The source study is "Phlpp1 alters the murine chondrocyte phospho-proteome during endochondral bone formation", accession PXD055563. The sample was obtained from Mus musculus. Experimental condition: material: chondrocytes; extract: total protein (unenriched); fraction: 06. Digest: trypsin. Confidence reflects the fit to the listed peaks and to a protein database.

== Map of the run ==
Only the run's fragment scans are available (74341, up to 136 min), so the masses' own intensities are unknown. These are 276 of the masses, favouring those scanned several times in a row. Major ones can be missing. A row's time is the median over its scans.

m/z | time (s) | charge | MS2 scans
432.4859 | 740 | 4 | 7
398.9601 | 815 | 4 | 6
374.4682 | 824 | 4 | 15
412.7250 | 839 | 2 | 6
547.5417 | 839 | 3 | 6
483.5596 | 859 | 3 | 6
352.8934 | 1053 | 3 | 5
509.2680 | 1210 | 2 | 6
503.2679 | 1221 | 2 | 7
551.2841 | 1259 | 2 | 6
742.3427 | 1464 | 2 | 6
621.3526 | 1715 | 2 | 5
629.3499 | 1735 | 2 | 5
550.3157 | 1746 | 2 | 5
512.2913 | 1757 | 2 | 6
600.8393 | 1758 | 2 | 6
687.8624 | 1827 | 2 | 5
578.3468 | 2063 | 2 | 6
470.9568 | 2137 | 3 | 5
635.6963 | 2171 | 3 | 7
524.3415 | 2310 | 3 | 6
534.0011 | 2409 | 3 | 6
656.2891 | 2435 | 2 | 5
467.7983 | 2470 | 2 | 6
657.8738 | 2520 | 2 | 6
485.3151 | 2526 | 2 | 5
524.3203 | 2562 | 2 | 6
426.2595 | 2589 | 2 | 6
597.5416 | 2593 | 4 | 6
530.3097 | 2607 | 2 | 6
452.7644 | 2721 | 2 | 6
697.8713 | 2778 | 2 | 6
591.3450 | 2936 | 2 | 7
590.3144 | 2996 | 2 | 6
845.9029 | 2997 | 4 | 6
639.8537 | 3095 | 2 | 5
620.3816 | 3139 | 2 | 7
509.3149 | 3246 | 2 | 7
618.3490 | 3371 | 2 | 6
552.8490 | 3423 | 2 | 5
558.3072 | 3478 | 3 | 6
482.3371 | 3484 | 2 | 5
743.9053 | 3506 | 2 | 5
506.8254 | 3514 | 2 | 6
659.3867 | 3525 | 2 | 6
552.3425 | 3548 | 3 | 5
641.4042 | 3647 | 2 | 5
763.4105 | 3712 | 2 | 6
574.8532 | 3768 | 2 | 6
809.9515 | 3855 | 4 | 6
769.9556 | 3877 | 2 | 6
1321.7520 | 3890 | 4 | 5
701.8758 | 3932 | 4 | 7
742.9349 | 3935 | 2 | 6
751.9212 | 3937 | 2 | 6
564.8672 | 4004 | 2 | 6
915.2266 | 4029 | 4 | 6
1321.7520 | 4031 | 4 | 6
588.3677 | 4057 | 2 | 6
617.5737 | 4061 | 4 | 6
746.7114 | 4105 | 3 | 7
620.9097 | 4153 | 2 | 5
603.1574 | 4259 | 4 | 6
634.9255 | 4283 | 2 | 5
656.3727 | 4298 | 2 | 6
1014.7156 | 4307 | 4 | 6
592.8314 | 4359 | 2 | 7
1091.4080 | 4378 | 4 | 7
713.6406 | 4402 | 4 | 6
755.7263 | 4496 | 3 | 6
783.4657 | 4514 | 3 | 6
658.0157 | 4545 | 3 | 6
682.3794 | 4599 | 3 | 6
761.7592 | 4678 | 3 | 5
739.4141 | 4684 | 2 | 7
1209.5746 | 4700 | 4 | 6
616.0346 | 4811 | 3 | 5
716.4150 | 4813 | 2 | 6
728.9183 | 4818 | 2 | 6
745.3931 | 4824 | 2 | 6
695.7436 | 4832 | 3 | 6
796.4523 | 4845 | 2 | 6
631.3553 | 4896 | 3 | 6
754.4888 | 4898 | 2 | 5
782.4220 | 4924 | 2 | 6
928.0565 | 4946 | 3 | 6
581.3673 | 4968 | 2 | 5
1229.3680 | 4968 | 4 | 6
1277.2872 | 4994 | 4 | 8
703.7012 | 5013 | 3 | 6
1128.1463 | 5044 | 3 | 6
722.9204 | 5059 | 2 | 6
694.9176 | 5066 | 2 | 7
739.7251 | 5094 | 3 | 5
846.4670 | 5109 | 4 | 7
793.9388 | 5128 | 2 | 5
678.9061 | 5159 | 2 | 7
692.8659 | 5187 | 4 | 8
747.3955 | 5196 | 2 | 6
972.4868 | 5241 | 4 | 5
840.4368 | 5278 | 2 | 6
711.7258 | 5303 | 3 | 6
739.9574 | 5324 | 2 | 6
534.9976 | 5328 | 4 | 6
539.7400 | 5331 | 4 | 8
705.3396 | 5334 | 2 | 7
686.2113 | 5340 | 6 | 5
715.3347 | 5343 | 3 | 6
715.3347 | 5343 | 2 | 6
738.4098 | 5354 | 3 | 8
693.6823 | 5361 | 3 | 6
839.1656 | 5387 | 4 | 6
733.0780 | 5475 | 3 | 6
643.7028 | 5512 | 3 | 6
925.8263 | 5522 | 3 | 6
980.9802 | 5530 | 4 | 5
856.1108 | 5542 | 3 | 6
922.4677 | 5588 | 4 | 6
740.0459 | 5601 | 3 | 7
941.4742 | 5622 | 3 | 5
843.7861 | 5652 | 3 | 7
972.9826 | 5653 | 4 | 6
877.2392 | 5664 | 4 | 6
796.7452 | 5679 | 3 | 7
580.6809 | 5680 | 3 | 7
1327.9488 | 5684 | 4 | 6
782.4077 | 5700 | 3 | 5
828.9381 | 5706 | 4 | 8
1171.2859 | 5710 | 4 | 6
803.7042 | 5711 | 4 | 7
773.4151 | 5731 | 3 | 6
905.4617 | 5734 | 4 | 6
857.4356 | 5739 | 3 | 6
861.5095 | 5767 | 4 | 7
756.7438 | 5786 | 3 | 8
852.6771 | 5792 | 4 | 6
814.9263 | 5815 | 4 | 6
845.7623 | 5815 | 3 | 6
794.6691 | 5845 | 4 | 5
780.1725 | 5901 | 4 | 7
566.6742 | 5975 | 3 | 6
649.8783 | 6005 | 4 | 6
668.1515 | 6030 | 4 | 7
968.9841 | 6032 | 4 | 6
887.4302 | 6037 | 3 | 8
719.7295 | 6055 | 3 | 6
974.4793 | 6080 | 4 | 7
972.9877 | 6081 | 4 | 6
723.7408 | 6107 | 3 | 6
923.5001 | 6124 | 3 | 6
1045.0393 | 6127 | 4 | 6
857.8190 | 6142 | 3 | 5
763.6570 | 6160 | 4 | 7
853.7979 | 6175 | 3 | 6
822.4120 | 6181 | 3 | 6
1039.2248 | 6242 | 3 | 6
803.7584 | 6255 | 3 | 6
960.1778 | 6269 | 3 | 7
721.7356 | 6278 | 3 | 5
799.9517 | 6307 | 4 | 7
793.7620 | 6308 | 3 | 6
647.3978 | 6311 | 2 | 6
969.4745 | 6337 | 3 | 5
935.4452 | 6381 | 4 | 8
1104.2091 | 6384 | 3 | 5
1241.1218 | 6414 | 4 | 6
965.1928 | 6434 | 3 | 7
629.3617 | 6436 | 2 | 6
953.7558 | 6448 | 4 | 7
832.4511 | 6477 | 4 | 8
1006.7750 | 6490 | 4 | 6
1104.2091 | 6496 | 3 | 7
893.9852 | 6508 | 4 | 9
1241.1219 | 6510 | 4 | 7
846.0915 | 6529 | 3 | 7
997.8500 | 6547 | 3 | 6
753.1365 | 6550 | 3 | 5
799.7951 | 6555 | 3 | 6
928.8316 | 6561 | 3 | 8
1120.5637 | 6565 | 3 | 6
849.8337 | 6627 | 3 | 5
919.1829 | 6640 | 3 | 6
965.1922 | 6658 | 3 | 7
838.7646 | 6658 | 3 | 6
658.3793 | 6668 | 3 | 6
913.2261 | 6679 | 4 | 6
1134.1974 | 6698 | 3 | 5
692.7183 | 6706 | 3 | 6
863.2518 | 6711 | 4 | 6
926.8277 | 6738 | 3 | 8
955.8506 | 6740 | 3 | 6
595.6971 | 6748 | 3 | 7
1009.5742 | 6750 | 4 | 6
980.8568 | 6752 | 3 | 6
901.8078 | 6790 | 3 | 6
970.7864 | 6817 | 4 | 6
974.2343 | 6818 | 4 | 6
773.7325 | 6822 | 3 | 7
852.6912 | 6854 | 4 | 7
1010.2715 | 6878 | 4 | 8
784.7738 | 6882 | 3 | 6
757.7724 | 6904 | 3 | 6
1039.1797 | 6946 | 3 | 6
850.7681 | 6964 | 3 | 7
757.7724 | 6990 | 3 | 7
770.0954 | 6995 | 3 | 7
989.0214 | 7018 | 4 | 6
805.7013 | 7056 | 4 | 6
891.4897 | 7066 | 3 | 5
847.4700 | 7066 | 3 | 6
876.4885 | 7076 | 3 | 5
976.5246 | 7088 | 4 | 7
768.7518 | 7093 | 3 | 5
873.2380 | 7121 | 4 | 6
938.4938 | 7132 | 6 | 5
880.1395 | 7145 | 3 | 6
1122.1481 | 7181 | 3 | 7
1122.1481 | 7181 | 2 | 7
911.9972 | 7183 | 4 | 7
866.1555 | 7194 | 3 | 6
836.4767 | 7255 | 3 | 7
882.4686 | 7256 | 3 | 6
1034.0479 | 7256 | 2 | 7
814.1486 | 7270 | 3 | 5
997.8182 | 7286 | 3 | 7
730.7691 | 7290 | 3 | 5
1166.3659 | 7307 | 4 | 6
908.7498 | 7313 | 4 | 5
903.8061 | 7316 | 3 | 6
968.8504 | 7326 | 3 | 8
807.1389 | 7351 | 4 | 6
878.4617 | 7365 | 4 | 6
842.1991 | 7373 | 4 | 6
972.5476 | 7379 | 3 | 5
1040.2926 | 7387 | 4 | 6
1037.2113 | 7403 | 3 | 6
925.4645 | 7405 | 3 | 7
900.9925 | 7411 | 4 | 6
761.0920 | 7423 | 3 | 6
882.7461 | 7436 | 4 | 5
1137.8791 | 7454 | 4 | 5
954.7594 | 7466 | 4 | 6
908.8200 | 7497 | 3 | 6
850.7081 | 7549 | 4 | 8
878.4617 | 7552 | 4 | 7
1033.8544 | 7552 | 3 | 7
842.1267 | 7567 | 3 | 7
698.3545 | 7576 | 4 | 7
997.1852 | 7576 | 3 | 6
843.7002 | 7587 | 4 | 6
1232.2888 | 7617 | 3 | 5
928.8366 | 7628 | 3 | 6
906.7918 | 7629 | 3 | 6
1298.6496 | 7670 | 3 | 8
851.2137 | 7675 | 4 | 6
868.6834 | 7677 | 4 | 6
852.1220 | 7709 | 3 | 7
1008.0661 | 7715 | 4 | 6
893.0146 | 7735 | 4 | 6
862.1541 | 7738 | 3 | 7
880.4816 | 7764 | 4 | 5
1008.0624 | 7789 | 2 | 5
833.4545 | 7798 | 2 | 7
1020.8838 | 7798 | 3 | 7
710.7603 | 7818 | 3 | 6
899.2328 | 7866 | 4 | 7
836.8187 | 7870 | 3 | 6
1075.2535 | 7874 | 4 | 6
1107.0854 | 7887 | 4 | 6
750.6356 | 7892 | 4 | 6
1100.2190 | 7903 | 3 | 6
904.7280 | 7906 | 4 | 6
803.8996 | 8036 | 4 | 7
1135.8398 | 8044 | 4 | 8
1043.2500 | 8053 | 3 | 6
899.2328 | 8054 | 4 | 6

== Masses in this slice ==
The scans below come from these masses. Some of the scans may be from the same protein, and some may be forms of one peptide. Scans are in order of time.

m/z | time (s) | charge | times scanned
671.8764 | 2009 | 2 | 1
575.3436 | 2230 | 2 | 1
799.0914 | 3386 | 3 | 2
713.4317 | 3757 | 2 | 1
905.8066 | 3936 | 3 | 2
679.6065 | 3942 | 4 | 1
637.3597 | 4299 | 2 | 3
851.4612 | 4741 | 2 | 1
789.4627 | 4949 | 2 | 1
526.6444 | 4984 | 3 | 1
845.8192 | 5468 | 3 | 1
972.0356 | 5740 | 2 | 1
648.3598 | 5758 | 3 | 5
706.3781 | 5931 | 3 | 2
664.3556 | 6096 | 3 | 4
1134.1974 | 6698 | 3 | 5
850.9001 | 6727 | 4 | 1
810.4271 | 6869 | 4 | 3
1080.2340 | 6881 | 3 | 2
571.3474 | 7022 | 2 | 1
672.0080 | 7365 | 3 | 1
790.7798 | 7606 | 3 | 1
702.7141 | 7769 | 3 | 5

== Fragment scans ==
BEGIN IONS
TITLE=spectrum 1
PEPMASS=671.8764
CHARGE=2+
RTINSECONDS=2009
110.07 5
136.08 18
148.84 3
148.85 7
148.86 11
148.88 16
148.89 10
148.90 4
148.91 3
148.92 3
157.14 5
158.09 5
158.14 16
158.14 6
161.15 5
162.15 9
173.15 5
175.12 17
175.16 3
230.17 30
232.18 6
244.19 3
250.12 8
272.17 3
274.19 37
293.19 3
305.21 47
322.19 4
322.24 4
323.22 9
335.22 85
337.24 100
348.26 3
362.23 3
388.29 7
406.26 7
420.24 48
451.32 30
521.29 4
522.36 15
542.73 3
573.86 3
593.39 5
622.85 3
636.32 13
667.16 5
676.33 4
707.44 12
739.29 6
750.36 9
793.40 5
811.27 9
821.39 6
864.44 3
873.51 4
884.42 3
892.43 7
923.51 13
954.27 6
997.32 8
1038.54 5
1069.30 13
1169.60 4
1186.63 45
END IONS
Fragment annotation: 451.32 y1 +K(tmtpro); 522.36 y2 +A; 593.39 y3 +A; 707.44 y4 +N; 923.51 y6 +TD; 420.24 b1 +(tmtpro)-N(deam); 521.29 b2 +T; 636.32 b3 +D; 750.36 b4 +N; 821.39 b5 +A; 892.43 b6 +A; 793.40 a5; 864.44 a6; 305.21 intact tag
Assignment: (tmtpro)-N(deam)TDNAAK(tmtpro)
Confidence: very high
Protein: RNA transcription, translation and transport factor protein (RTRAF, Q9CQE8)

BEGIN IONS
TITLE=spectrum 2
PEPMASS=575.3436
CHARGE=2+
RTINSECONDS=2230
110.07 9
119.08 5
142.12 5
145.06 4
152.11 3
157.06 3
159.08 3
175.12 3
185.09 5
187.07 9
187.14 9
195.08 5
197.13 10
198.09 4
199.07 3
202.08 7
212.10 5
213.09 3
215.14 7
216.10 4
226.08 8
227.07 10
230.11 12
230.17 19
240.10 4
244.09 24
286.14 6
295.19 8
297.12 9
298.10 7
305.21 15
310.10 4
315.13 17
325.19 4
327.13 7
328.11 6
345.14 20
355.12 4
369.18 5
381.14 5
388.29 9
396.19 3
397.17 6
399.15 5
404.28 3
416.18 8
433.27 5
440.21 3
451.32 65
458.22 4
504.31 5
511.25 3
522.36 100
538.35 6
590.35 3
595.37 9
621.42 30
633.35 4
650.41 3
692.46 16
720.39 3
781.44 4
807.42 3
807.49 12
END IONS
Fragment annotation: 451.32 y1 +K(tmtpro); 522.36 y2 +A; 621.42 y3 +V; 692.46 y4 +A; 807.49 y5 +D; 215.14 b2 +LT; 458.22 b4 +QD; 197.13 b2-H2O; 325.19 b3-H2O; 440.21 b4-H2O; 511.25 b5-H2O; 187.14 a2; 159.08 internal DA-CO; 187.07 internal DA; 212.10 internal TQ-H2O; 216.10 internal QD-CO; 230.11 internal TQ; 244.09 internal QD; 286.14 internal DAV; 315.13 internal QDA; 327.13 internal TQD-H2O; 345.14 internal TQD; 416.18 internal TQDA; 305.21 intact tag
Assignment: LTQDAVAK(tmtpro)
Confidence: very high
Protein: RNA transcription, translation and transport factor protein (RTRAF, Q9CQE8)

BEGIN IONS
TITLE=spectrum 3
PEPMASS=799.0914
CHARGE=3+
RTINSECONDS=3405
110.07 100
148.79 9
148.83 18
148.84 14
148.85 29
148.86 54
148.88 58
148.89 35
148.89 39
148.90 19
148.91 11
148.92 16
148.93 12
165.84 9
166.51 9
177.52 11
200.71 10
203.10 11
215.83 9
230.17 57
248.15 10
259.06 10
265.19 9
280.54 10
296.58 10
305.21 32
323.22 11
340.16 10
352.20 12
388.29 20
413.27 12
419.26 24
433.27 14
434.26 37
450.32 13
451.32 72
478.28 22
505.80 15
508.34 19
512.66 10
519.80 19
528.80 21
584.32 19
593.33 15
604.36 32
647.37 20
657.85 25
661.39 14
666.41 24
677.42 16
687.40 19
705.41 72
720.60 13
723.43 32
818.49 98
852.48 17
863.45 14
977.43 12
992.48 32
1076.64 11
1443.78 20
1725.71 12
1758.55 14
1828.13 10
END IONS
Fragment annotation: 451.32 y1 +K(tmtpro); 666.41 y3 +SQ; 723.43 y4 +G; 852.48 y5 +E; 434.26 b1 +(tmtpro)-E; 604.36 b3 +LG; 705.41 b4 +T; 818.49 b5 +L; 478.28 b6 2+ +H; 528.80 b7 2+ +T; 593.33 b8 2+ +E; 657.85 b9 2+ +E; 687.40 b4-H2O; 519.80 b7-H2O 2+; 584.32 b8-H2O 2+; 677.42 a4; 352.20 internal TLH; 110.07 imm H; 305.21 intact tag
Assignment: (tmtpro)-ELGTLHTEETQEGSQK(tmtpro)
Confidence: very high
Protein: UDP-glucose:glycoprotein glucosyltransferase 1 (Uggt1, Q6P5E4)

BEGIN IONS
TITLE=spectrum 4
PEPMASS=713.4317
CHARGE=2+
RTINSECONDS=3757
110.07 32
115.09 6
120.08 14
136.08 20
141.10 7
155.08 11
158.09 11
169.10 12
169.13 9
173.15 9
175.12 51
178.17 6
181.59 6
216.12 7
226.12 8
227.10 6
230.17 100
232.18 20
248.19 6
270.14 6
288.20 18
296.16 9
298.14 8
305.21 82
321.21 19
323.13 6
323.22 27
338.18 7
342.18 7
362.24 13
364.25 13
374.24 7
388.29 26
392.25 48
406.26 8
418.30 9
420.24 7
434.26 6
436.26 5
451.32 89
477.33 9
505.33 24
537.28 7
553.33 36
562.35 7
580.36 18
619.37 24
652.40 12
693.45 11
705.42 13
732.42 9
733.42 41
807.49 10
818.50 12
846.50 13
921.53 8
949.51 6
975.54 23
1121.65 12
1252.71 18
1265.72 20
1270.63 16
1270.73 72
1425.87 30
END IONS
Fragment annotation: 451.32 y1 +K(tmtpro); 580.36 y2 +E; 693.45 y3 +L; 807.49 y4 +N; 921.53 y5 +N; 392.25 b1 +(tmtpro)-S; 505.33 b2 +I; 619.37 b3 +N; 733.42 b4 +N; 846.50 b5 +L; 975.54 b6 +E; 562.35 y2-H2O; 364.25 a1; 477.33 a2; 705.42 a4; 818.50 a5; 1425.87 prec; 342.18 internal INN; 305.21 intact tag
Assignment: (tmtpro)-SINNLEK(tmtpro)
Confidence: very high
Protein: SWI/SNF-related matrix-associated actin-dependent regulator of chromatin subfamily A containing DEAD/H box 1 (Smarcad1, Q04692)

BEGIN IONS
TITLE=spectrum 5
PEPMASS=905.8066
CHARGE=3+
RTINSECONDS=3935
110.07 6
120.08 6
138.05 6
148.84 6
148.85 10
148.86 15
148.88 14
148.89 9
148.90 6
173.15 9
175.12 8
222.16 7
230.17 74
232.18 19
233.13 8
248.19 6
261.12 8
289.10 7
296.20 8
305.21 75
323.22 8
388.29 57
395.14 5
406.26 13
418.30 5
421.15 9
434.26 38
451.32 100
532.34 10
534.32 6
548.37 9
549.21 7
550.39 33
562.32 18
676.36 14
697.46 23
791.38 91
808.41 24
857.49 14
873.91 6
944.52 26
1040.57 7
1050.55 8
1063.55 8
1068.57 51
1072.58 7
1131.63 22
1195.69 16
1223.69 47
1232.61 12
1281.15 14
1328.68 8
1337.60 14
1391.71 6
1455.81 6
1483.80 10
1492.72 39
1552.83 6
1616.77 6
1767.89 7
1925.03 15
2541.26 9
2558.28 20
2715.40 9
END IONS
Fragment annotation: 451.32 y1 +K(tmtpro); 550.39 y2 +V; 697.46 y3 +F; 857.49 y4 +C(cam); 944.52 y5 +S; 1072.58 y6 +Q; 1232.61 y7 +C(cam); 1492.72 y9 +PY; 1925.03 y10 +K(tmtpro); 434.26 b1 +(tmtpro)-E; 562.32 b2 +Q; 676.36 b3 +N; 791.38 b4 +D; 1223.69 b5 +K(tmtpro); 1483.80 b7 +PY; 406.26 a1; 534.32 a2; 1195.69 a5; 1455.81 a7; 2715.40 prec; 233.13 internal PY-CO; 261.12 internal PY; 289.10 internal C(cam)Q; 395.14 internal SC(cam)F; 421.15 internal PYC(cam); 549.21 internal PYC(cam)Q; 120.08 imm F; 305.21 intact tag
Assignment: (tmtpro)-EQNDK(tmtpro)PYC(cam)QSC(cam)FVK(tmtpro)
Confidence: very high
Protein: Paxillin (Pxn, Q8VI36)

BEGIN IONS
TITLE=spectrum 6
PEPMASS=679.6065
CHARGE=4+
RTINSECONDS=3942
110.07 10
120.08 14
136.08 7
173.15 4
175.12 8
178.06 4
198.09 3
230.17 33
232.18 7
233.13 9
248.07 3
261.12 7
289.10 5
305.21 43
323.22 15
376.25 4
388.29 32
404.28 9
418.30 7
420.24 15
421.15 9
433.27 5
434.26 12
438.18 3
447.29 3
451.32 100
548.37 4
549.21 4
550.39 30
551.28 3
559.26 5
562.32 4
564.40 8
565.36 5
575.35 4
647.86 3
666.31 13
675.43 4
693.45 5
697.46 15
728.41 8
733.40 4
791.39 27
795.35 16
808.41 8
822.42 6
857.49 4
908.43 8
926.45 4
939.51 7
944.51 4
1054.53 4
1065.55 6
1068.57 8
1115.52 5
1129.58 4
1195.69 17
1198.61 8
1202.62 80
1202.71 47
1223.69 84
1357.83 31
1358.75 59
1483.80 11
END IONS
The same neutral mass as scan 5, in a different charge state and at about the same time. The peaks in common include scan 5's b4, b5, b7, y1, y2, y3, y4 and y5.
Fragment annotation: 451.32 y1 +K(tmtpro); 550.39 y2 +V; 697.46 y3 +F; 857.49 y4 +C(cam); 944.51 y5 +S; 434.26 b1 +(tmtpro)-E; 562.32 b2 +Q; 791.39 b4 +ND; 1223.69 b5 +K(tmtpro); 1483.80 b7 +PY; 822.42 b8 2+ +C(cam); 733.40 b7-H2O 2+; 1195.69 a5; 421.15 internal PYC(cam); 549.21 internal PYC(cam)Q; 120.08 imm F; 136.08 imm Y; 305.21 intact tag
Assignment: (tmtpro)-EQNDK(tmtpro)PYC(cam)QSC(cam)FVK(tmtpro)
Confidence: very high
Protein: Paxillin (Pxn, Q8VI36)

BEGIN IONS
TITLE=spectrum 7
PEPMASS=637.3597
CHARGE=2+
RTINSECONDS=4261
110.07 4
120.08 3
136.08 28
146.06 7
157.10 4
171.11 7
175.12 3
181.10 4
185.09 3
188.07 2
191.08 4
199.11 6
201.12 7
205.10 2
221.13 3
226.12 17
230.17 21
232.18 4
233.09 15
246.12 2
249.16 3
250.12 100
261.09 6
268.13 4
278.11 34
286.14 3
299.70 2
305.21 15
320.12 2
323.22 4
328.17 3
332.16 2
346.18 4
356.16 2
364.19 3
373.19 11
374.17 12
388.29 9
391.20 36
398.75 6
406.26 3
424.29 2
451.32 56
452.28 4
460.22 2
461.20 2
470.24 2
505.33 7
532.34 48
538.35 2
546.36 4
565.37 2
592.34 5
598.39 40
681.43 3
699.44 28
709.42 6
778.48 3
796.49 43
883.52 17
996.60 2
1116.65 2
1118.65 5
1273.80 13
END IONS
Fragment annotation: 451.32 y1 +K(tmtpro); 598.39 y2 +F; 699.44 y3 +T; 796.49 y4 +P; 398.75 y4 2+; 883.52 y5 +S; 996.60 y6 +L; 278.11 b2 +NY; 391.20 b3 +L; 681.43 y3-H2O; 778.48 y4-H2O; 261.09 b2-NH3; 373.19 b3-H2O; 374.17 b3-NH3; 460.22 b4-H2O; 461.20 b4-NH3; 250.12 a2; 157.10 internal SP-CO; 171.11 internal PT-CO; 181.10 internal PT-H2O; 185.09 internal SP; 199.11 internal PT; 201.12 internal LS; 268.13 internal SPT-H2O; 286.14 internal SPT; 328.17 internal PTF-H2O; 346.18 internal PTF; 364.19 internal YLS; 120.08 imm F; 136.08 imm Y; 305.21 intact tag
Assignment: NYLSPTFK(tmtpro)
Confidence: very high
Protein: UDP-glucose:glycoprotein glucosyltransferase 1 (Uggt1, Q6P5E4)

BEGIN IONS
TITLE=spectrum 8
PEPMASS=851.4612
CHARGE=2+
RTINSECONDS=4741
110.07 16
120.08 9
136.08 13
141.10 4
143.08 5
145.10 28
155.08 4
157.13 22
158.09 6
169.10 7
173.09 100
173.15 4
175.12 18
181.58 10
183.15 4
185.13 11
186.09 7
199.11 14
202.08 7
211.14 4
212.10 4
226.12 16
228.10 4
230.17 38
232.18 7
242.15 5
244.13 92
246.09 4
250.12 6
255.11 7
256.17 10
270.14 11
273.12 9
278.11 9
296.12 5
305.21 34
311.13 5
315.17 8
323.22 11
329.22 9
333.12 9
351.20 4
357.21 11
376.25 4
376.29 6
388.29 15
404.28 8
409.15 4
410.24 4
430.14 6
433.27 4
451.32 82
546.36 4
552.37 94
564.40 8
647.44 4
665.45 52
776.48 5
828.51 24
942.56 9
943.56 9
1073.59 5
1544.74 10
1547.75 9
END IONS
Fragment annotation: 451.32 y1 +K(tmtpro); 552.37 y2 +T; 665.45 y3 +L; 828.51 y4 +Y; 942.56 y5 +N; 1073.59 y6 +M; 173.09 b2 +TA; 244.13 b3 +A; 357.21 b4 +I; 647.44 y3-H2O; 155.08 b2-H2O; 226.12 b3-H2O; 410.24 b5-H2O; 145.10 a2; 329.22 a4; 143.08 internal AA; 157.13 internal AI-CO; 158.09 internal AN-CO; 185.13 internal AI; 186.09 internal AN; 202.08 internal NS; 246.09 internal MN; 250.12 internal NY-CO; 255.11 internal ANS-H2O; 256.17 internal AAI; 273.12 internal ANS; 278.11 internal NY; 333.12 internal NSM; 409.15 internal MNY; 136.08 imm Y; 305.21 intact tag; 943.56 y5 M+1
Assignment: TAAIANSMNYLTK(tmtpro)
Confidence: very high
Protein: UDP-glucose:glycoprotein glucosyltransferase 1 (Uggt1, Q6P5E4)

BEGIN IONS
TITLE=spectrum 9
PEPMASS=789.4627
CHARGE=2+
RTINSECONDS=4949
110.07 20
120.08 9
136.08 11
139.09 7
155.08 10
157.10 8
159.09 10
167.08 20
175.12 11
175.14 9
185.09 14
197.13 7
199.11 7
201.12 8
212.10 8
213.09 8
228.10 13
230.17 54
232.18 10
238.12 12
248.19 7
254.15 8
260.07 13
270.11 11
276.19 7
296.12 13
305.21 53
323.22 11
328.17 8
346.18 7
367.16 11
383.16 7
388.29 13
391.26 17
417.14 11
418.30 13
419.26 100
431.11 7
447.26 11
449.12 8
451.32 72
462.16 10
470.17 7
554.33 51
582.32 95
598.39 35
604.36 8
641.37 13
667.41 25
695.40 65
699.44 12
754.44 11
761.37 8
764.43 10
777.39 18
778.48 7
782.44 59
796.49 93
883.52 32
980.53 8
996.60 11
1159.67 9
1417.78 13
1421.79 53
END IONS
Relative to scan 7, this peptide measures about 304.21 Da heavier. The peaks in common include that scan's y1, y2, y3, y4, y5 and y6. Moved by the same mass: that scan's b2 to 582.32, b3 to 695.40.
Fragment annotation: 451.32 y1 +K(tmtpro); 598.39 y2 +F; 699.44 y3 +T; 796.49 y4 +P; 883.52 y5 +S; 996.60 y6 +L; 1159.67 y7 +Y; 419.26 b1 +(tmtpro)-N; 582.32 b2 +Y; 695.40 b3 +L; 782.44 b4 +S; 980.53 b6 +PT; 778.48 y4-H2O; 764.43 b4-H2O; 391.26 a1; 554.33 a2; 667.41 a3; 754.44 a4; 157.10 internal SP-CO; 167.08 internal SP-H2O; 185.09 internal SP; 199.11 internal PT; 201.12 internal LS; 328.17 internal PTF-H2O; 346.18 internal PTF; 120.08 imm F; 136.08 imm Y; 305.21 intact tag
Assignment: (tmtpro)-NYLSPTFK(tmtpro)
Confidence: very high
Protein: UDP-glucose:glycoprotein glucosyltransferase 1 (Uggt1, Q6P5E4)

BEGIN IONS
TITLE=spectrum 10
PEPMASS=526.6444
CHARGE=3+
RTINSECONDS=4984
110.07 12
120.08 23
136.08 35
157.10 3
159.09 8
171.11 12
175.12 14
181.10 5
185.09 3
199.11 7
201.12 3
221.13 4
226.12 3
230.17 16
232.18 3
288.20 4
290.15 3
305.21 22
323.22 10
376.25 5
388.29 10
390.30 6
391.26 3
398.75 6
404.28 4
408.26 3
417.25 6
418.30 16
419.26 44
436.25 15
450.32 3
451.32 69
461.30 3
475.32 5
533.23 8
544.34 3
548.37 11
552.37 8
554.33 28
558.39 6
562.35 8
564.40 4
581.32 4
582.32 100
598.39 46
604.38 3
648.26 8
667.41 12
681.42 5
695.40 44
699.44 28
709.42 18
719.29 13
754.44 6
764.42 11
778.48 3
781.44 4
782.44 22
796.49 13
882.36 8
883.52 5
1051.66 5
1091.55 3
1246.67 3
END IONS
Same neutral mass as scan 9, at another charge. The peaks in common include that scan's b2, b3, b4, y1, y2, y3, y4 and y5.
Fragment annotation: 451.32 y1 +K(tmtpro); 598.39 y2 +F; 699.44 y3 +T; 796.49 y4 +P; 398.75 y4 2+; 883.52 y5 +S; 419.26 b1 +(tmtpro)-N; 582.32 b2 +Y; 695.40 b3 +L; 782.44 b4 +S; 681.42 y3-H2O; 778.48 y4-H2O; 764.42 b4-H2O; 391.26 a1; 554.33 a2; 667.41 a3; 754.44 a4; 157.10 internal SP-CO; 171.11 internal PT-CO; 181.10 internal PT-H2O; 185.09 internal SP; 199.11 internal PT; 201.12 internal LS; 120.08 imm F; 136.08 imm Y; 305.21 intact tag
Assignment: (tmtpro)-NYLSPTFK(tmtpro)
Confidence: very high
Protein: UDP-glucose:glycoprotein glucosyltransferase 1 (Uggt1, Q6P5E4)

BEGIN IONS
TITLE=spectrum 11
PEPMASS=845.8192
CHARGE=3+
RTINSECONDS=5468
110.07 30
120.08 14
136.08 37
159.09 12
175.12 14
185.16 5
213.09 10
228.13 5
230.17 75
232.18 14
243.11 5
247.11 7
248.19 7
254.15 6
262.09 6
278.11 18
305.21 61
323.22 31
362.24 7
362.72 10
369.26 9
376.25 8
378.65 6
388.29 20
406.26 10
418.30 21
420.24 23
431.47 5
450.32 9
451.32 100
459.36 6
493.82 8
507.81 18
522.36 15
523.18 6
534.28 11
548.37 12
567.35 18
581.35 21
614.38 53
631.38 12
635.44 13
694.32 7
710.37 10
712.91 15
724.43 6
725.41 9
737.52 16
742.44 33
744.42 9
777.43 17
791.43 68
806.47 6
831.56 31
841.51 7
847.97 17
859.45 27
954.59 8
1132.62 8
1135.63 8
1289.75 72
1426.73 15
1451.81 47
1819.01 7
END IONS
Fragment annotation: 451.32 y1 +K(tmtpro); 614.38 y2 +Y; 742.44 y3 +Q; 841.51 y4 +V; 954.59 y5 +L; 737.52 b1 +(tmtpro)-K(tmtpro); 369.26 b1 2+; 507.81 b3 2+ +YN; 581.35 b4 2+ +F; 1289.75 b5 +Q; 791.43 b7 2+ +YE; 847.97 b8 2+ +L; 724.43 y3-H2O; 725.41 y3-NH3; 120.08 imm F; 136.08 imm Y; 305.21 intact tag
Assignment: (tmtpro)-K(tmtpro)YNFQYELVQYK(tmtpro)
Confidence: very high
Protein: UDP-glucose:glycoprotein glucosyltransferase 1 (Uggt1, Q6P5E4)

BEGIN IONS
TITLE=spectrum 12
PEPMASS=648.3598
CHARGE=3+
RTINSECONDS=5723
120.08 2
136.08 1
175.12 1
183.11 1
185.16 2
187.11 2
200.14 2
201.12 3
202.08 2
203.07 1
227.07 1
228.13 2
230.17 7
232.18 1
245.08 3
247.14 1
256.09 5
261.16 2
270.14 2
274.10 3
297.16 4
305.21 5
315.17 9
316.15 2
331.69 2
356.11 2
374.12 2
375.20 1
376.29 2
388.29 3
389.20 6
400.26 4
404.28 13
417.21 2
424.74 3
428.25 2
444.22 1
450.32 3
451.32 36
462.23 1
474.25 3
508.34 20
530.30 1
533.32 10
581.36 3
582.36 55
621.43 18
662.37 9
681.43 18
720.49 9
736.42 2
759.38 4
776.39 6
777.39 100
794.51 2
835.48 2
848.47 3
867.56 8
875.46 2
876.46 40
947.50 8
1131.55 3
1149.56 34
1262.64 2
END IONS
Fragment annotation: 451.32 y1 +K(tmtpro); 582.36 y2 +M; 681.43 y3 +V; 794.51 y4 +L; 404.28 b1 +(tmtpro)-V; 533.32 b2 +E; 662.37 b3 +E; 777.39 b4 +D; 876.46 b5 +V; 947.50 b6 +A; 1149.56 b8 +SD; 1262.64 b9 +L; 759.38 b4-H2O; 1131.55 b8-H2O; 376.29 a1; 848.47 a5; 203.07 internal SD; 227.07 internal ED-H2O; 245.08 internal ED; 256.09 internal ASD-H2O; 274.10 internal ASD; 316.15 internal SDL; 356.11 internal EED-H2O; 374.12 internal EED; 305.21 intact tag
Assignment: (tmtpro)-VEEDVASDLVMK(tmtpro)
Confidence: very high
Protein: UDP-glucose:glycoprotein glucosyltransferase 1 (Uggt1, Q6P5E4)

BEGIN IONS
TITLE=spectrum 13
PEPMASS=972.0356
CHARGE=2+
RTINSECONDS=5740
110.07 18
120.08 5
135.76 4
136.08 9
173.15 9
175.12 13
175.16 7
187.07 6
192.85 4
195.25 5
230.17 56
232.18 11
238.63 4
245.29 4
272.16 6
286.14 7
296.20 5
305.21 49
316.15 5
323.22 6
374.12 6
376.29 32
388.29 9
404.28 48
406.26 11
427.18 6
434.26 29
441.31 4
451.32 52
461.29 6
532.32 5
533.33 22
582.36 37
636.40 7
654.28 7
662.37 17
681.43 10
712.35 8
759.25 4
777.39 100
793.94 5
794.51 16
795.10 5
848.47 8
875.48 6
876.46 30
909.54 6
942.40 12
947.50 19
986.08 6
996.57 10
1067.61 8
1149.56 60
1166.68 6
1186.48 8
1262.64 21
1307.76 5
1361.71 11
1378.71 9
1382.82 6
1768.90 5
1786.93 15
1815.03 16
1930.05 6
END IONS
Same neutral mass as scan 12, at another charge and at about the same time. The peaks in common include that scan's b5, b6, b8, b9, y1, y2, y3 and y4.
Fragment annotation: 451.32 y1 +K(tmtpro); 582.36 y2 +M; 681.43 y3 +V; 794.51 y4 +L; 909.54 y5 +D; 996.57 y6 +S; 1067.61 y7 +A; 1166.68 y8 +V; 404.28 b1 +(tmtpro)-V; 533.33 b2 +E; 662.37 b3 +E; 777.39 b4 +D; 876.46 b5 +V; 947.50 b6 +A; 1149.56 b8 +SD; 1262.64 b9 +L; 1361.71 b10 +V; 376.29 a1; 848.47 a5; 286.14 internal DVA; 316.15 internal SDL; 374.12 internal EED; 305.21 intact tag
Assignment: (tmtpro)-VEEDVASDLVMK(tmtpro)
Confidence: very high
Protein: UDP-glucose:glycoprotein glucosyltransferase 1 (Uggt1, Q6P5E4)

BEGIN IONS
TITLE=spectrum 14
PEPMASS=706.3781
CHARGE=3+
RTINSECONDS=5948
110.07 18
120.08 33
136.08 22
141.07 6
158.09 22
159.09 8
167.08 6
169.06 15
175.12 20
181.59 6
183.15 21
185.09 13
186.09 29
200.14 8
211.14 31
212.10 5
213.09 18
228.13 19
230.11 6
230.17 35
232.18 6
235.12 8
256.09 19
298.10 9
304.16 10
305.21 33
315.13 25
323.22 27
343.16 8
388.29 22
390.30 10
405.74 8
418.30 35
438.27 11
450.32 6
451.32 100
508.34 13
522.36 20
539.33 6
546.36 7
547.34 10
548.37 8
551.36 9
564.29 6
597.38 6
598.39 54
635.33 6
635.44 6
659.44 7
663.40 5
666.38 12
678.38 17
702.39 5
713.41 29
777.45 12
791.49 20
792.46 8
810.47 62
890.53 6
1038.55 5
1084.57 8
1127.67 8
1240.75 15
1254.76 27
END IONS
Fragment annotation: 451.32 y1 +K(tmtpro); 598.39 y2 +F; 713.41 y3 +D; 810.47 y4 +P; 405.74 y4 2+; 1038.55 y6 +NN; 186.09 b2 +NA; 315.13 b3 +E; 792.46 y4-H2O; 169.06 b2-NH3; 298.10 b3-NH3; 158.09 a2; 343.16 internal NLD; 438.27 internal PLIN; 551.36 internal PLINL; 666.38 internal PLINLD; 120.08 imm F; 305.21 intact tag
Assignment: NAEPLINLDVNNPDFK(tmtpro)
Confidence: high
Protein: RNA transcription, translation and transport factor protein (RTRAF, Q9CQE8)

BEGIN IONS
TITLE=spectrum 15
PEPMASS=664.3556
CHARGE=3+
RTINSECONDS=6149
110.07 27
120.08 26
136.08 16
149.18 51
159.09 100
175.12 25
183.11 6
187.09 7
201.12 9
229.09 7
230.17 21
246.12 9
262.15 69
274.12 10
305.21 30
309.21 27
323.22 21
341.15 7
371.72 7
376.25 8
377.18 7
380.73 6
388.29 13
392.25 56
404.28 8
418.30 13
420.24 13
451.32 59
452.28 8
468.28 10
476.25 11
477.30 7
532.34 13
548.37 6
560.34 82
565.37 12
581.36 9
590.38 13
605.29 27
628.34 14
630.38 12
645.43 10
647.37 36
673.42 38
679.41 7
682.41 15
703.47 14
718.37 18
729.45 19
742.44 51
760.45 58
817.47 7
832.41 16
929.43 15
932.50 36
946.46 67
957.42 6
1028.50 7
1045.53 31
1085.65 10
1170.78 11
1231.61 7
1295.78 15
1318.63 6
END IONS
Fragment annotation: 175.12 y1 +R; 262.15 y2 +S; 377.18 y3 +D; 476.25 y4 +V; 605.29 y5 +E; 718.37 y6 +L; 832.41 y7 +N; 946.46 y8 +N; 1045.53 y9 +V; 1231.61 y10 +W; 1318.63 y11 +S; 392.25 b1 +(tmtpro)-S; 560.34 b3 +PA; 673.42 b4 +I; 760.45 b5 +S; 929.43 y8-NH3; 1028.50 y9-NH3; 742.44 b5-H2O; 532.34 a3; 645.43 a4; 183.11 internal IS-H2O; 201.12 internal IS; 229.09 internal NN; 246.12 internal SW-CO; 274.12 internal SW; 159.09 imm W; 305.21 intact tag
Assignment: (tmtpro)-SPAISWVNNLEVDSR
Confidence: very high
Protein: UDP-glucose:glycoprotein glucosyltransferase 1 (Uggt1, Q6P5E4)

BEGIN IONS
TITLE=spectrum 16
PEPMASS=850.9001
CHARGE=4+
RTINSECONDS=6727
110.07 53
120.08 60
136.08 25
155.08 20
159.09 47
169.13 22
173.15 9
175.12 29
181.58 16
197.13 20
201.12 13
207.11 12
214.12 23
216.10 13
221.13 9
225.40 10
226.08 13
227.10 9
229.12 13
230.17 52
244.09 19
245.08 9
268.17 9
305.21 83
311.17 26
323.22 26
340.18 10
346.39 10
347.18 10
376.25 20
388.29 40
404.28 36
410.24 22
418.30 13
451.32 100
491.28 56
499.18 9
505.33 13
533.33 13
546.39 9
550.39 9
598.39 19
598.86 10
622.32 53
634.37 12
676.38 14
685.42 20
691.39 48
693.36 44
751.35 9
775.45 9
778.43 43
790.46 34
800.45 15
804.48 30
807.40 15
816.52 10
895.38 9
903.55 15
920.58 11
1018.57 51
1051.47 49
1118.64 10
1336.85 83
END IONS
Fragment annotation: 451.32 y1 +K(tmtpro); 598.39 y2 +F; 685.42 y3 +S; 800.45 y4 +D; 376.25 b1 +(tmtpro)-A; 491.28 b2 +D; 622.32 b3 +M; 693.36 b4 +A; 807.40 b5 +N; 1051.47 b7 +ED; 120.08 imm F; 159.09 imm W; 305.21 intact tag
Assignment: (tmtpro)-ADMANEDLLSDGTNENESGFWDSFK(tmtpro)
Confidence: high
Protein: UDP-glucose:glycoprotein glucosyltransferase 1 (Uggt1, Q6P5E4)

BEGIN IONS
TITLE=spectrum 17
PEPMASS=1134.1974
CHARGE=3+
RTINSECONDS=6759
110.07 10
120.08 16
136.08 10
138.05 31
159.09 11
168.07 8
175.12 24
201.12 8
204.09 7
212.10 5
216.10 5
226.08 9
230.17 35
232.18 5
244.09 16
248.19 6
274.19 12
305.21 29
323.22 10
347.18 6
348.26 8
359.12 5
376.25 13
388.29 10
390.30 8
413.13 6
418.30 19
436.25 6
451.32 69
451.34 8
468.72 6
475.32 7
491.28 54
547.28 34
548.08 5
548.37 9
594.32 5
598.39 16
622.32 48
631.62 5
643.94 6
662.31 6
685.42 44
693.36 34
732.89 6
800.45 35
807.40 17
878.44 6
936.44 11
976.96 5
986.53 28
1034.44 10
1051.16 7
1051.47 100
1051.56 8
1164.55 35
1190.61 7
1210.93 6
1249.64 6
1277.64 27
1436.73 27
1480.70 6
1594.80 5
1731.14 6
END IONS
The same neutral mass as scan 16, in a different charge state. Shared peaks include that scan's b3, b4, b5, b7, y1, y2, y3 and y4.
Fragment annotation: 451.32 y1 +K(tmtpro); 598.39 y2 +F; 685.42 y3 +S; 800.45 y4 +D; 986.53 y5 +W; 1190.61 y7 +GF; 376.25 b1 +(tmtpro)-A; 491.28 b2 +D; 622.32 b3 +M; 693.36 b4 +A; 807.40 b5 +N; 936.44 b6 +E; 1051.47 b7 +D; 1164.55 b8 +L; 1277.64 b9 +L; 1034.44 b7-NH3; 348.26 a1; 594.32 a3; 1249.64 a9; 201.12 internal LS; 216.10 internal TN; 226.08 internal NE-H2O; 244.09 internal NE; 359.12 internal NED; 120.08 imm F; 159.09 imm W; 305.21 intact tag
Assignment: (tmtpro)-ADMANEDLLSDGTNENESGFWDSFK(tmtpro)
Confidence: very high
Protein: UDP-glucose:glycoprotein glucosyltransferase 1 (Uggt1, Q6P5E4)

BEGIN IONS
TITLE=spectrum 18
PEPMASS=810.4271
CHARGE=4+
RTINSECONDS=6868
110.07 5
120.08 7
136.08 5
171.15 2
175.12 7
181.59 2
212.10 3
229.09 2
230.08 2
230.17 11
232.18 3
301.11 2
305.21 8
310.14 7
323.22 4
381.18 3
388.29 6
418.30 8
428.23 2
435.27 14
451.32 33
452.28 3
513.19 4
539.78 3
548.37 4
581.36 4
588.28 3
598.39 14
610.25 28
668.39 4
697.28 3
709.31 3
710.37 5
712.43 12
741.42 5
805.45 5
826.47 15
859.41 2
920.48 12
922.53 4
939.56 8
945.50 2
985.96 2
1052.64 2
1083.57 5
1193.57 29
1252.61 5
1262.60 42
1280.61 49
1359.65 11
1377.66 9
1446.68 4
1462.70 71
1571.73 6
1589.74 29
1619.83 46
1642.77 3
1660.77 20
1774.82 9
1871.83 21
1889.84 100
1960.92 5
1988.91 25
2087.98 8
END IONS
Fragment annotation: 451.32 y1 +K(tmtpro); 598.39 y2 +F; 712.43 y3 +N; 826.47 y4 +N; 939.56 y5 +L; 1052.64 y6 +I; 418.30 b1 +(tmtpro)-I; 581.36 b2 +Y; 668.39 b3 +S; 805.45 b4 +H; 920.48 b5 +D; 539.78 b7 2+ +GT; 1193.57 b8 +D; 1280.61 b9 +S; 1377.66 b10 +P; 1589.74 b12 +PD; 1660.77 b13 +A; 1774.82 b14 +N; 1889.84 b15 +D; 1988.91 b16 +V; 2087.98 b17 +V; 922.53 y5-NH3; 588.28 b8-H2O 2+; 1262.60 b9-H2O; 1359.65 b10-H2O; 1571.73 b12-H2O; 1642.77 b13-H2O; 1871.83 b15-H2O; 985.96 b16-H2O 2+; 1252.61 a9; 1960.92 a16; 229.09 internal NN; 230.08 internal ND; 301.11 internal DAN; 310.14 internal PPD; 381.18 internal PPDA; 513.19 internal PDAND; 610.25 internal PPDAND; 110.07 imm H; 120.08 imm F; 136.08 imm Y; 305.21 intact tag
Assignment: (tmtpro)-IYSHDGTDSPPDANDVVVILNNFK(tmtpro)
Confidence: very high
Protein: UDP-glucose:glycoprotein glucosyltransferase 1 (Uggt1, Q6P5E4)

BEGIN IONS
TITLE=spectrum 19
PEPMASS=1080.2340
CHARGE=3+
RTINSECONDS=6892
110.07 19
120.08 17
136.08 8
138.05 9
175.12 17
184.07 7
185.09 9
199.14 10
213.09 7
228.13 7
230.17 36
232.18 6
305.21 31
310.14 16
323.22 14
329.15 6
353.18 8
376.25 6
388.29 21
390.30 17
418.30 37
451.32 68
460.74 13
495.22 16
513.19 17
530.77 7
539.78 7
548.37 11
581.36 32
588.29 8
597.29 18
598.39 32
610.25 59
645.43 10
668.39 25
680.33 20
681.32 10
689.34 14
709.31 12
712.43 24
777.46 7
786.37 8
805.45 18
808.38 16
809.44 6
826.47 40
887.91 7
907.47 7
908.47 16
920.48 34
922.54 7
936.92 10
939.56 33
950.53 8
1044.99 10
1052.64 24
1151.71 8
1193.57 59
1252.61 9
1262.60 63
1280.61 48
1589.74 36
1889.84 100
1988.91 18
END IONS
Same neutral mass as scan 18, in a different charge state and at about the same time. The peaks in common include scan 18's b15, b16, y1, y2, y3, y4, y5 and y6.
Fragment annotation: 451.32 y1 +K(tmtpro); 598.39 y2 +F; 712.43 y3 +N; 826.47 y4 +N; 939.56 y5 +L; 1052.64 y6 +I; 1151.71 y7 +V; 418.30 b1 +(tmtpro)-I; 581.36 b2 +Y; 668.39 b3 +S; 805.45 b4 +H; 920.48 b5 +D; 460.74 b5 2+; 539.78 b7 2+ +GT; 1193.57 b8 +D; 597.29 b8 2+; 1280.61 b9 +S; 689.34 b10 2+ +P; 1589.74 b12 +PD; 887.91 b14 2+ +AN; 1889.84 b15 +D; 1988.91 b16 +V; 809.44 y4-NH3; 530.77 b7-H2O 2+; 588.29 b8-H2O 2+; 1262.60 b9-H2O; 680.33 b10-H2O 2+; 786.37 b12-H2O 2+; 936.92 b15-NH3 2+; 390.30 a1; 777.46 a4; 1252.61 a9; 185.09 internal SP; 199.14 internal VV; 213.09 internal PD; 228.13 internal LN; 310.14 internal PPD; 329.15 internal NDV; 495.22 internal PPDAN; 513.19 internal PDAND; 610.25 internal PPDAND; 110.07 imm H; 120.08 imm F; 136.08 imm Y; 305.21 intact tag
Assignment: (tmtpro)-IYSHDGTDSPPDANDVVVILNNFK(tmtpro)
Confidence: very high
Protein: UDP-glucose:glycoprotein glucosyltransferase 1 (Uggt1, Q6P5E4)

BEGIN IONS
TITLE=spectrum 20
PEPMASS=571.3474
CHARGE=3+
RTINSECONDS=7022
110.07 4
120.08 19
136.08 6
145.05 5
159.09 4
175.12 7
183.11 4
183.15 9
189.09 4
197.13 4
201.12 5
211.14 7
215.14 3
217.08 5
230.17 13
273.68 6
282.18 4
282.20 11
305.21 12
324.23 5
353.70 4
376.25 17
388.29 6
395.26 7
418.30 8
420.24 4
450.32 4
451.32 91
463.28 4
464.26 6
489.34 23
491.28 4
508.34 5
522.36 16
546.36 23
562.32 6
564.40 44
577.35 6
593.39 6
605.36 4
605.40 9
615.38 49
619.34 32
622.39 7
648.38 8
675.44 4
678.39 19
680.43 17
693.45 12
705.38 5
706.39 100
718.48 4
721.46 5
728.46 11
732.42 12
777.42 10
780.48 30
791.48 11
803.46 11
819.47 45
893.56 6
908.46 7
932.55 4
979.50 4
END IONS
Fragment annotation: 451.32 y1 +K(tmtpro); 564.40 y2 +L; 693.45 y3 +E; 780.48 y4 +S; 893.56 y5 +L; 376.25 b1 +(tmtpro)-A; 489.34 b2 +L; 546.36 b3 +G; 706.39 b4 +C(cam); 819.47 b5 +I; 932.55 b6 +L; 675.44 y3-H2O; 678.39 a4; 791.48 a5; 183.11 internal LS-H2O; 189.09 internal SE-CO; 201.12 internal LS; 217.08 internal SE; 305.21 intact tag
Assignment: (tmtpro)-ALGC(cam)ILSELK(tmtpro)
Confidence: very high
Protein: SWI/SNF-related matrix-associated actin-dependent regulator of chromatin subfamily A containing DEAD/H box 1 (Smarcad1, Q04692)

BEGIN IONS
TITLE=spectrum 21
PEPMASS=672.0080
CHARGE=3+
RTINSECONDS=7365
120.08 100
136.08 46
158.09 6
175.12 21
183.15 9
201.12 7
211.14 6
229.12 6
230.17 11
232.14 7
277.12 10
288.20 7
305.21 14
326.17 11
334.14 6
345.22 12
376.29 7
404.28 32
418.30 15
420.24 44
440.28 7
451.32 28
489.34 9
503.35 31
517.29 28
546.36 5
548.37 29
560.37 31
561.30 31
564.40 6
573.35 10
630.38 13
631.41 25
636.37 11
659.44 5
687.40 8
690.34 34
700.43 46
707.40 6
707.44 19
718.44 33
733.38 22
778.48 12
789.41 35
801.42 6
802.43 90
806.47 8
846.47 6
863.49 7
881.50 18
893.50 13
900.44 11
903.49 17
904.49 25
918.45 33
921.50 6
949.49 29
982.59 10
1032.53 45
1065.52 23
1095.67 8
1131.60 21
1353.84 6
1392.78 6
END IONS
Fragment annotation: 175.12 y1 +R; 232.14 y2 +G; 345.22 y3 +L; 561.30 y5 +SE; 690.34 y6 +E; 789.41 y7 +V; 918.45 y8 +E; 1065.52 y9 +F; 420.24 b1 +(tmtpro)-D; 517.29 b2 +P; 630.38 b3 +L; 687.40 b4 +G; 802.43 b5 +D; 949.49 b6 +F; 158.09 y1-NH3; 900.44 y8-H2O; 921.50 a6; 183.15 internal PL-CO; 201.12 internal EV-CO; 211.14 internal PL; 229.12 internal EV; 277.12 internal FE; 120.08 imm F; 305.21 intact tag
Assignment: (tmtpro)-DPLGDFFEVESELGR
Confidence: very high
Protein: Calcium/calmodulin-dependent protein kinase type IV (Camk4, P08414)

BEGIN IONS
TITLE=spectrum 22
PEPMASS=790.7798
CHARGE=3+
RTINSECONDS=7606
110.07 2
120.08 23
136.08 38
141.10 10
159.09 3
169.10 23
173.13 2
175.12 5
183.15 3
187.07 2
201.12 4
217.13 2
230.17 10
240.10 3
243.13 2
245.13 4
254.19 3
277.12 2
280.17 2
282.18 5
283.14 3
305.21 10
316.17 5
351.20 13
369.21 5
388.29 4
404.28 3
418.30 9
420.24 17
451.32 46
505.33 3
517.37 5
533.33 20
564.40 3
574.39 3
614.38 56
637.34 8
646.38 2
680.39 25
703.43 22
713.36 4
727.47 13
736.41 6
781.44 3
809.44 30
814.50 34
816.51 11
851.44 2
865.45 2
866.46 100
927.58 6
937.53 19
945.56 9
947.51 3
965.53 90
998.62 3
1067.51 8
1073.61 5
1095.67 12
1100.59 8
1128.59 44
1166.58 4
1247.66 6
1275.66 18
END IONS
Fragment annotation: 451.32 y1 +K(tmtpro); 614.38 y2 +Y; 727.47 y3 +L; 814.50 y4 +S; 927.58 y5 +I; 998.62 y6 +A; 1095.67 y7 +P; 420.24 b1 +(tmtpro)-D; 533.33 b2 +I; 680.39 b3 +F; 809.44 b4 +E; 866.46 b5 +G; 965.53 b6 +V; 1128.59 b7 +Y; 1275.66 b8 +F; 947.51 b6-H2O; 505.33 a2; 781.44 a4; 937.53 a6; 1100.59 a7; 1247.66 a8; 141.10 internal PA-CO; 169.10 internal PA; 173.13 internal IS-CO; 187.07 internal EG; 201.12 internal IS; 217.13 internal FP-CO; 245.13 internal FP; 277.12 internal FE; 282.18 internal PAI; 316.17 internal FPA; 369.21 internal PAIS; 120.08 imm F; 136.08 imm Y; 305.21 intact tag
Assignment: (tmtpro)-DIFEGVYFPAISLYK(tmtpro)
Confidence: very high
Protein: Set1/Ash2 histone methyltransferase complex subunit ASH2 (Ash2l, Q91X20)
Probable co-eluting peptide: (tmtpro)-IVGELEQMVSEDVPLDHR/3 at m/z 790.75, with 175.12 y1; 517.37 b2; 574.39 b3; 637.34 y5; 703.43 b4; 736.41 y6; 816.51 b5; 851.44 y7; 945.56 b6; 1067.51 y9; 1073.61 b7; 1166.58 y10

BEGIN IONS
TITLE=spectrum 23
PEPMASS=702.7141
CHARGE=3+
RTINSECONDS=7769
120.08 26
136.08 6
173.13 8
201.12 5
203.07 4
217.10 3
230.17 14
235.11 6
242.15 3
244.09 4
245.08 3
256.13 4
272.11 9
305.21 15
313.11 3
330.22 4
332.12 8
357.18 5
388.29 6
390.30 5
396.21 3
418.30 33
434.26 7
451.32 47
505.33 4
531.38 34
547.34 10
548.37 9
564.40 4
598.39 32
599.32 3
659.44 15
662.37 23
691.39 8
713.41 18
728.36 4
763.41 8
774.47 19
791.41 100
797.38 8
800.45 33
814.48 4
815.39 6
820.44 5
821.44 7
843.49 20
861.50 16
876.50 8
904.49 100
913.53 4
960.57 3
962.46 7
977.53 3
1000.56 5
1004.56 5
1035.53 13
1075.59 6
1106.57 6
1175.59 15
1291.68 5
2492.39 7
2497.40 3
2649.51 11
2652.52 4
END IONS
Fragment annotation: 451.32 y1 +K(tmtpro); 598.39 y2 +F; 713.41 y3 +D; 800.45 y4 +S; 913.53 y5 +L; 1000.56 y6 +S; 434.26 b1 +(tmtpro)-E; 547.34 b2 +L; 662.37 b3 +D; 791.41 b4 +E; 904.49 b5 +L; 1035.53 b6 +M; 1106.57 b7 +A; 1175.59 b8-H2O; 763.41 a4; 876.50 a5; 173.13 internal SL-CO; 201.12 internal SL; 203.07 internal SD; 245.08 internal DE; 120.08 imm F; 305.21 intact tag
Assignment: (tmtpro)-ELDELMASLSDFK(tmtpro)
Confidence: very high
Protein: Paxillin (Pxn, Q8VI36)

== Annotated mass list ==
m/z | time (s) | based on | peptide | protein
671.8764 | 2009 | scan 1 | (tmtpro)-N(deam)TDNAAK(tmtpro) | RTRAF
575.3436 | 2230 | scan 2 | LTQDAVAK(tmtpro) | RTRAF
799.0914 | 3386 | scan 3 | (tmtpro)-ELGTLHTEETQEGSQK(tmtpro) | Uggt1
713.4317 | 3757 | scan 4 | (tmtpro)-SINNLEK(tmtpro) | Smarcad1
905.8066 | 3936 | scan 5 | (tmtpro)-EQNDK(tmtpro)PYC(cam)QSC(cam)FVK(tmtpro) | Pxn
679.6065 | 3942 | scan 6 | (tmtpro)-EQNDK(tmtpro)PYC(cam)QSC(cam)FVK(tmtpro) | Pxn
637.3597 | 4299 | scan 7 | NYLSPTFK(tmtpro) | Uggt1
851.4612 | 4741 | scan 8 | TAAIANSMNYLTK(tmtpro) | Uggt1
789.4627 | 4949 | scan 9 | (tmtpro)-NYLSPTFK(tmtpro) | Uggt1
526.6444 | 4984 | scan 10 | (tmtpro)-NYLSPTFK(tmtpro) | Uggt1
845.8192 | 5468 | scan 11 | (tmtpro)-K(tmtpro)YNFQYELVQYK(tmtpro) | Uggt1
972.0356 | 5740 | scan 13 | (tmtpro)-VEEDVASDLVMK(tmtpro) | Uggt1
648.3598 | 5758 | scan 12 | (tmtpro)-VEEDVASDLVMK(tmtpro) | Uggt1
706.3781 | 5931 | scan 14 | NAEPLINLDVNNPDFK(tmtpro) | RTRAF
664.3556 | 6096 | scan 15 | (tmtpro)-SPAISWVNNLEVDSR | Uggt1
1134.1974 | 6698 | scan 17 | (tmtpro)-ADMANEDLLSDGTNENESGFWDSFK(tmtpro) | Uggt1
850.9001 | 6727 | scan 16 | (tmtpro)-ADMANEDLLSDGTNENESGFWDSFK(tmtpro) | Uggt1
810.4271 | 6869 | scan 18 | (tmtpro)-IYSHDGTDSPPDANDVVVILNNFK(tmtpro) | Uggt1
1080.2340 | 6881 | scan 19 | (tmtpro)-IYSHDGTDSPPDANDVVVILNNFK(tmtpro) | Uggt1
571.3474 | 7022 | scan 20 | (tmtpro)-ALGC(cam)ILSELK(tmtpro) | Smarcad1
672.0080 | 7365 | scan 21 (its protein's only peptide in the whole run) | (tmtpro)-DPLGDFFEVESELGR | Camk4 (rests on one peptide)
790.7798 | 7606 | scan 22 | (tmtpro)-DIFEGVYFPAISLYK(tmtpro) | Ash2l
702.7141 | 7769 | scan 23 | (tmtpro)-ELDELMASLSDFK(tmtpro) | Pxn

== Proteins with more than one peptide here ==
- Scans 1, 2 and 14: 3 peptides of RNA transcription, translation and transport factor protein (RTRAF, Q9CQE8). These scans cover residues 109-131 and 164-171 of its 244 residues.
- Scans 3, 7, 8, 9, 10, 11, 12, 13, 15, 16, 17, 18 and 19: 8 peptides of UDP-glucose:glycoprotein glucosyltransferase 1 (Uggt1, Q6P5E4). These scans cover residues 455-469, 732-744, 938-949, 1178-1201, 1213-1237, 1293-1300, 1309-1320 and 1532-1547 of its 1551 residues.
- Scans 4 and 20: 2 peptides of SWI/SNF-related matrix-associated actin-dependent regulator of chromatin subfamily A containing DEAD/H box 1 (Smarcad1, Q04692). These scans cover residues 756-762 and 853-862 of its 1021 residues.
- Scans 5, 6 and 23: 2 peptides of Paxillin (Pxn, Q8VI36). These scans cover residues 265-277 and 575-588 of its 591 residues.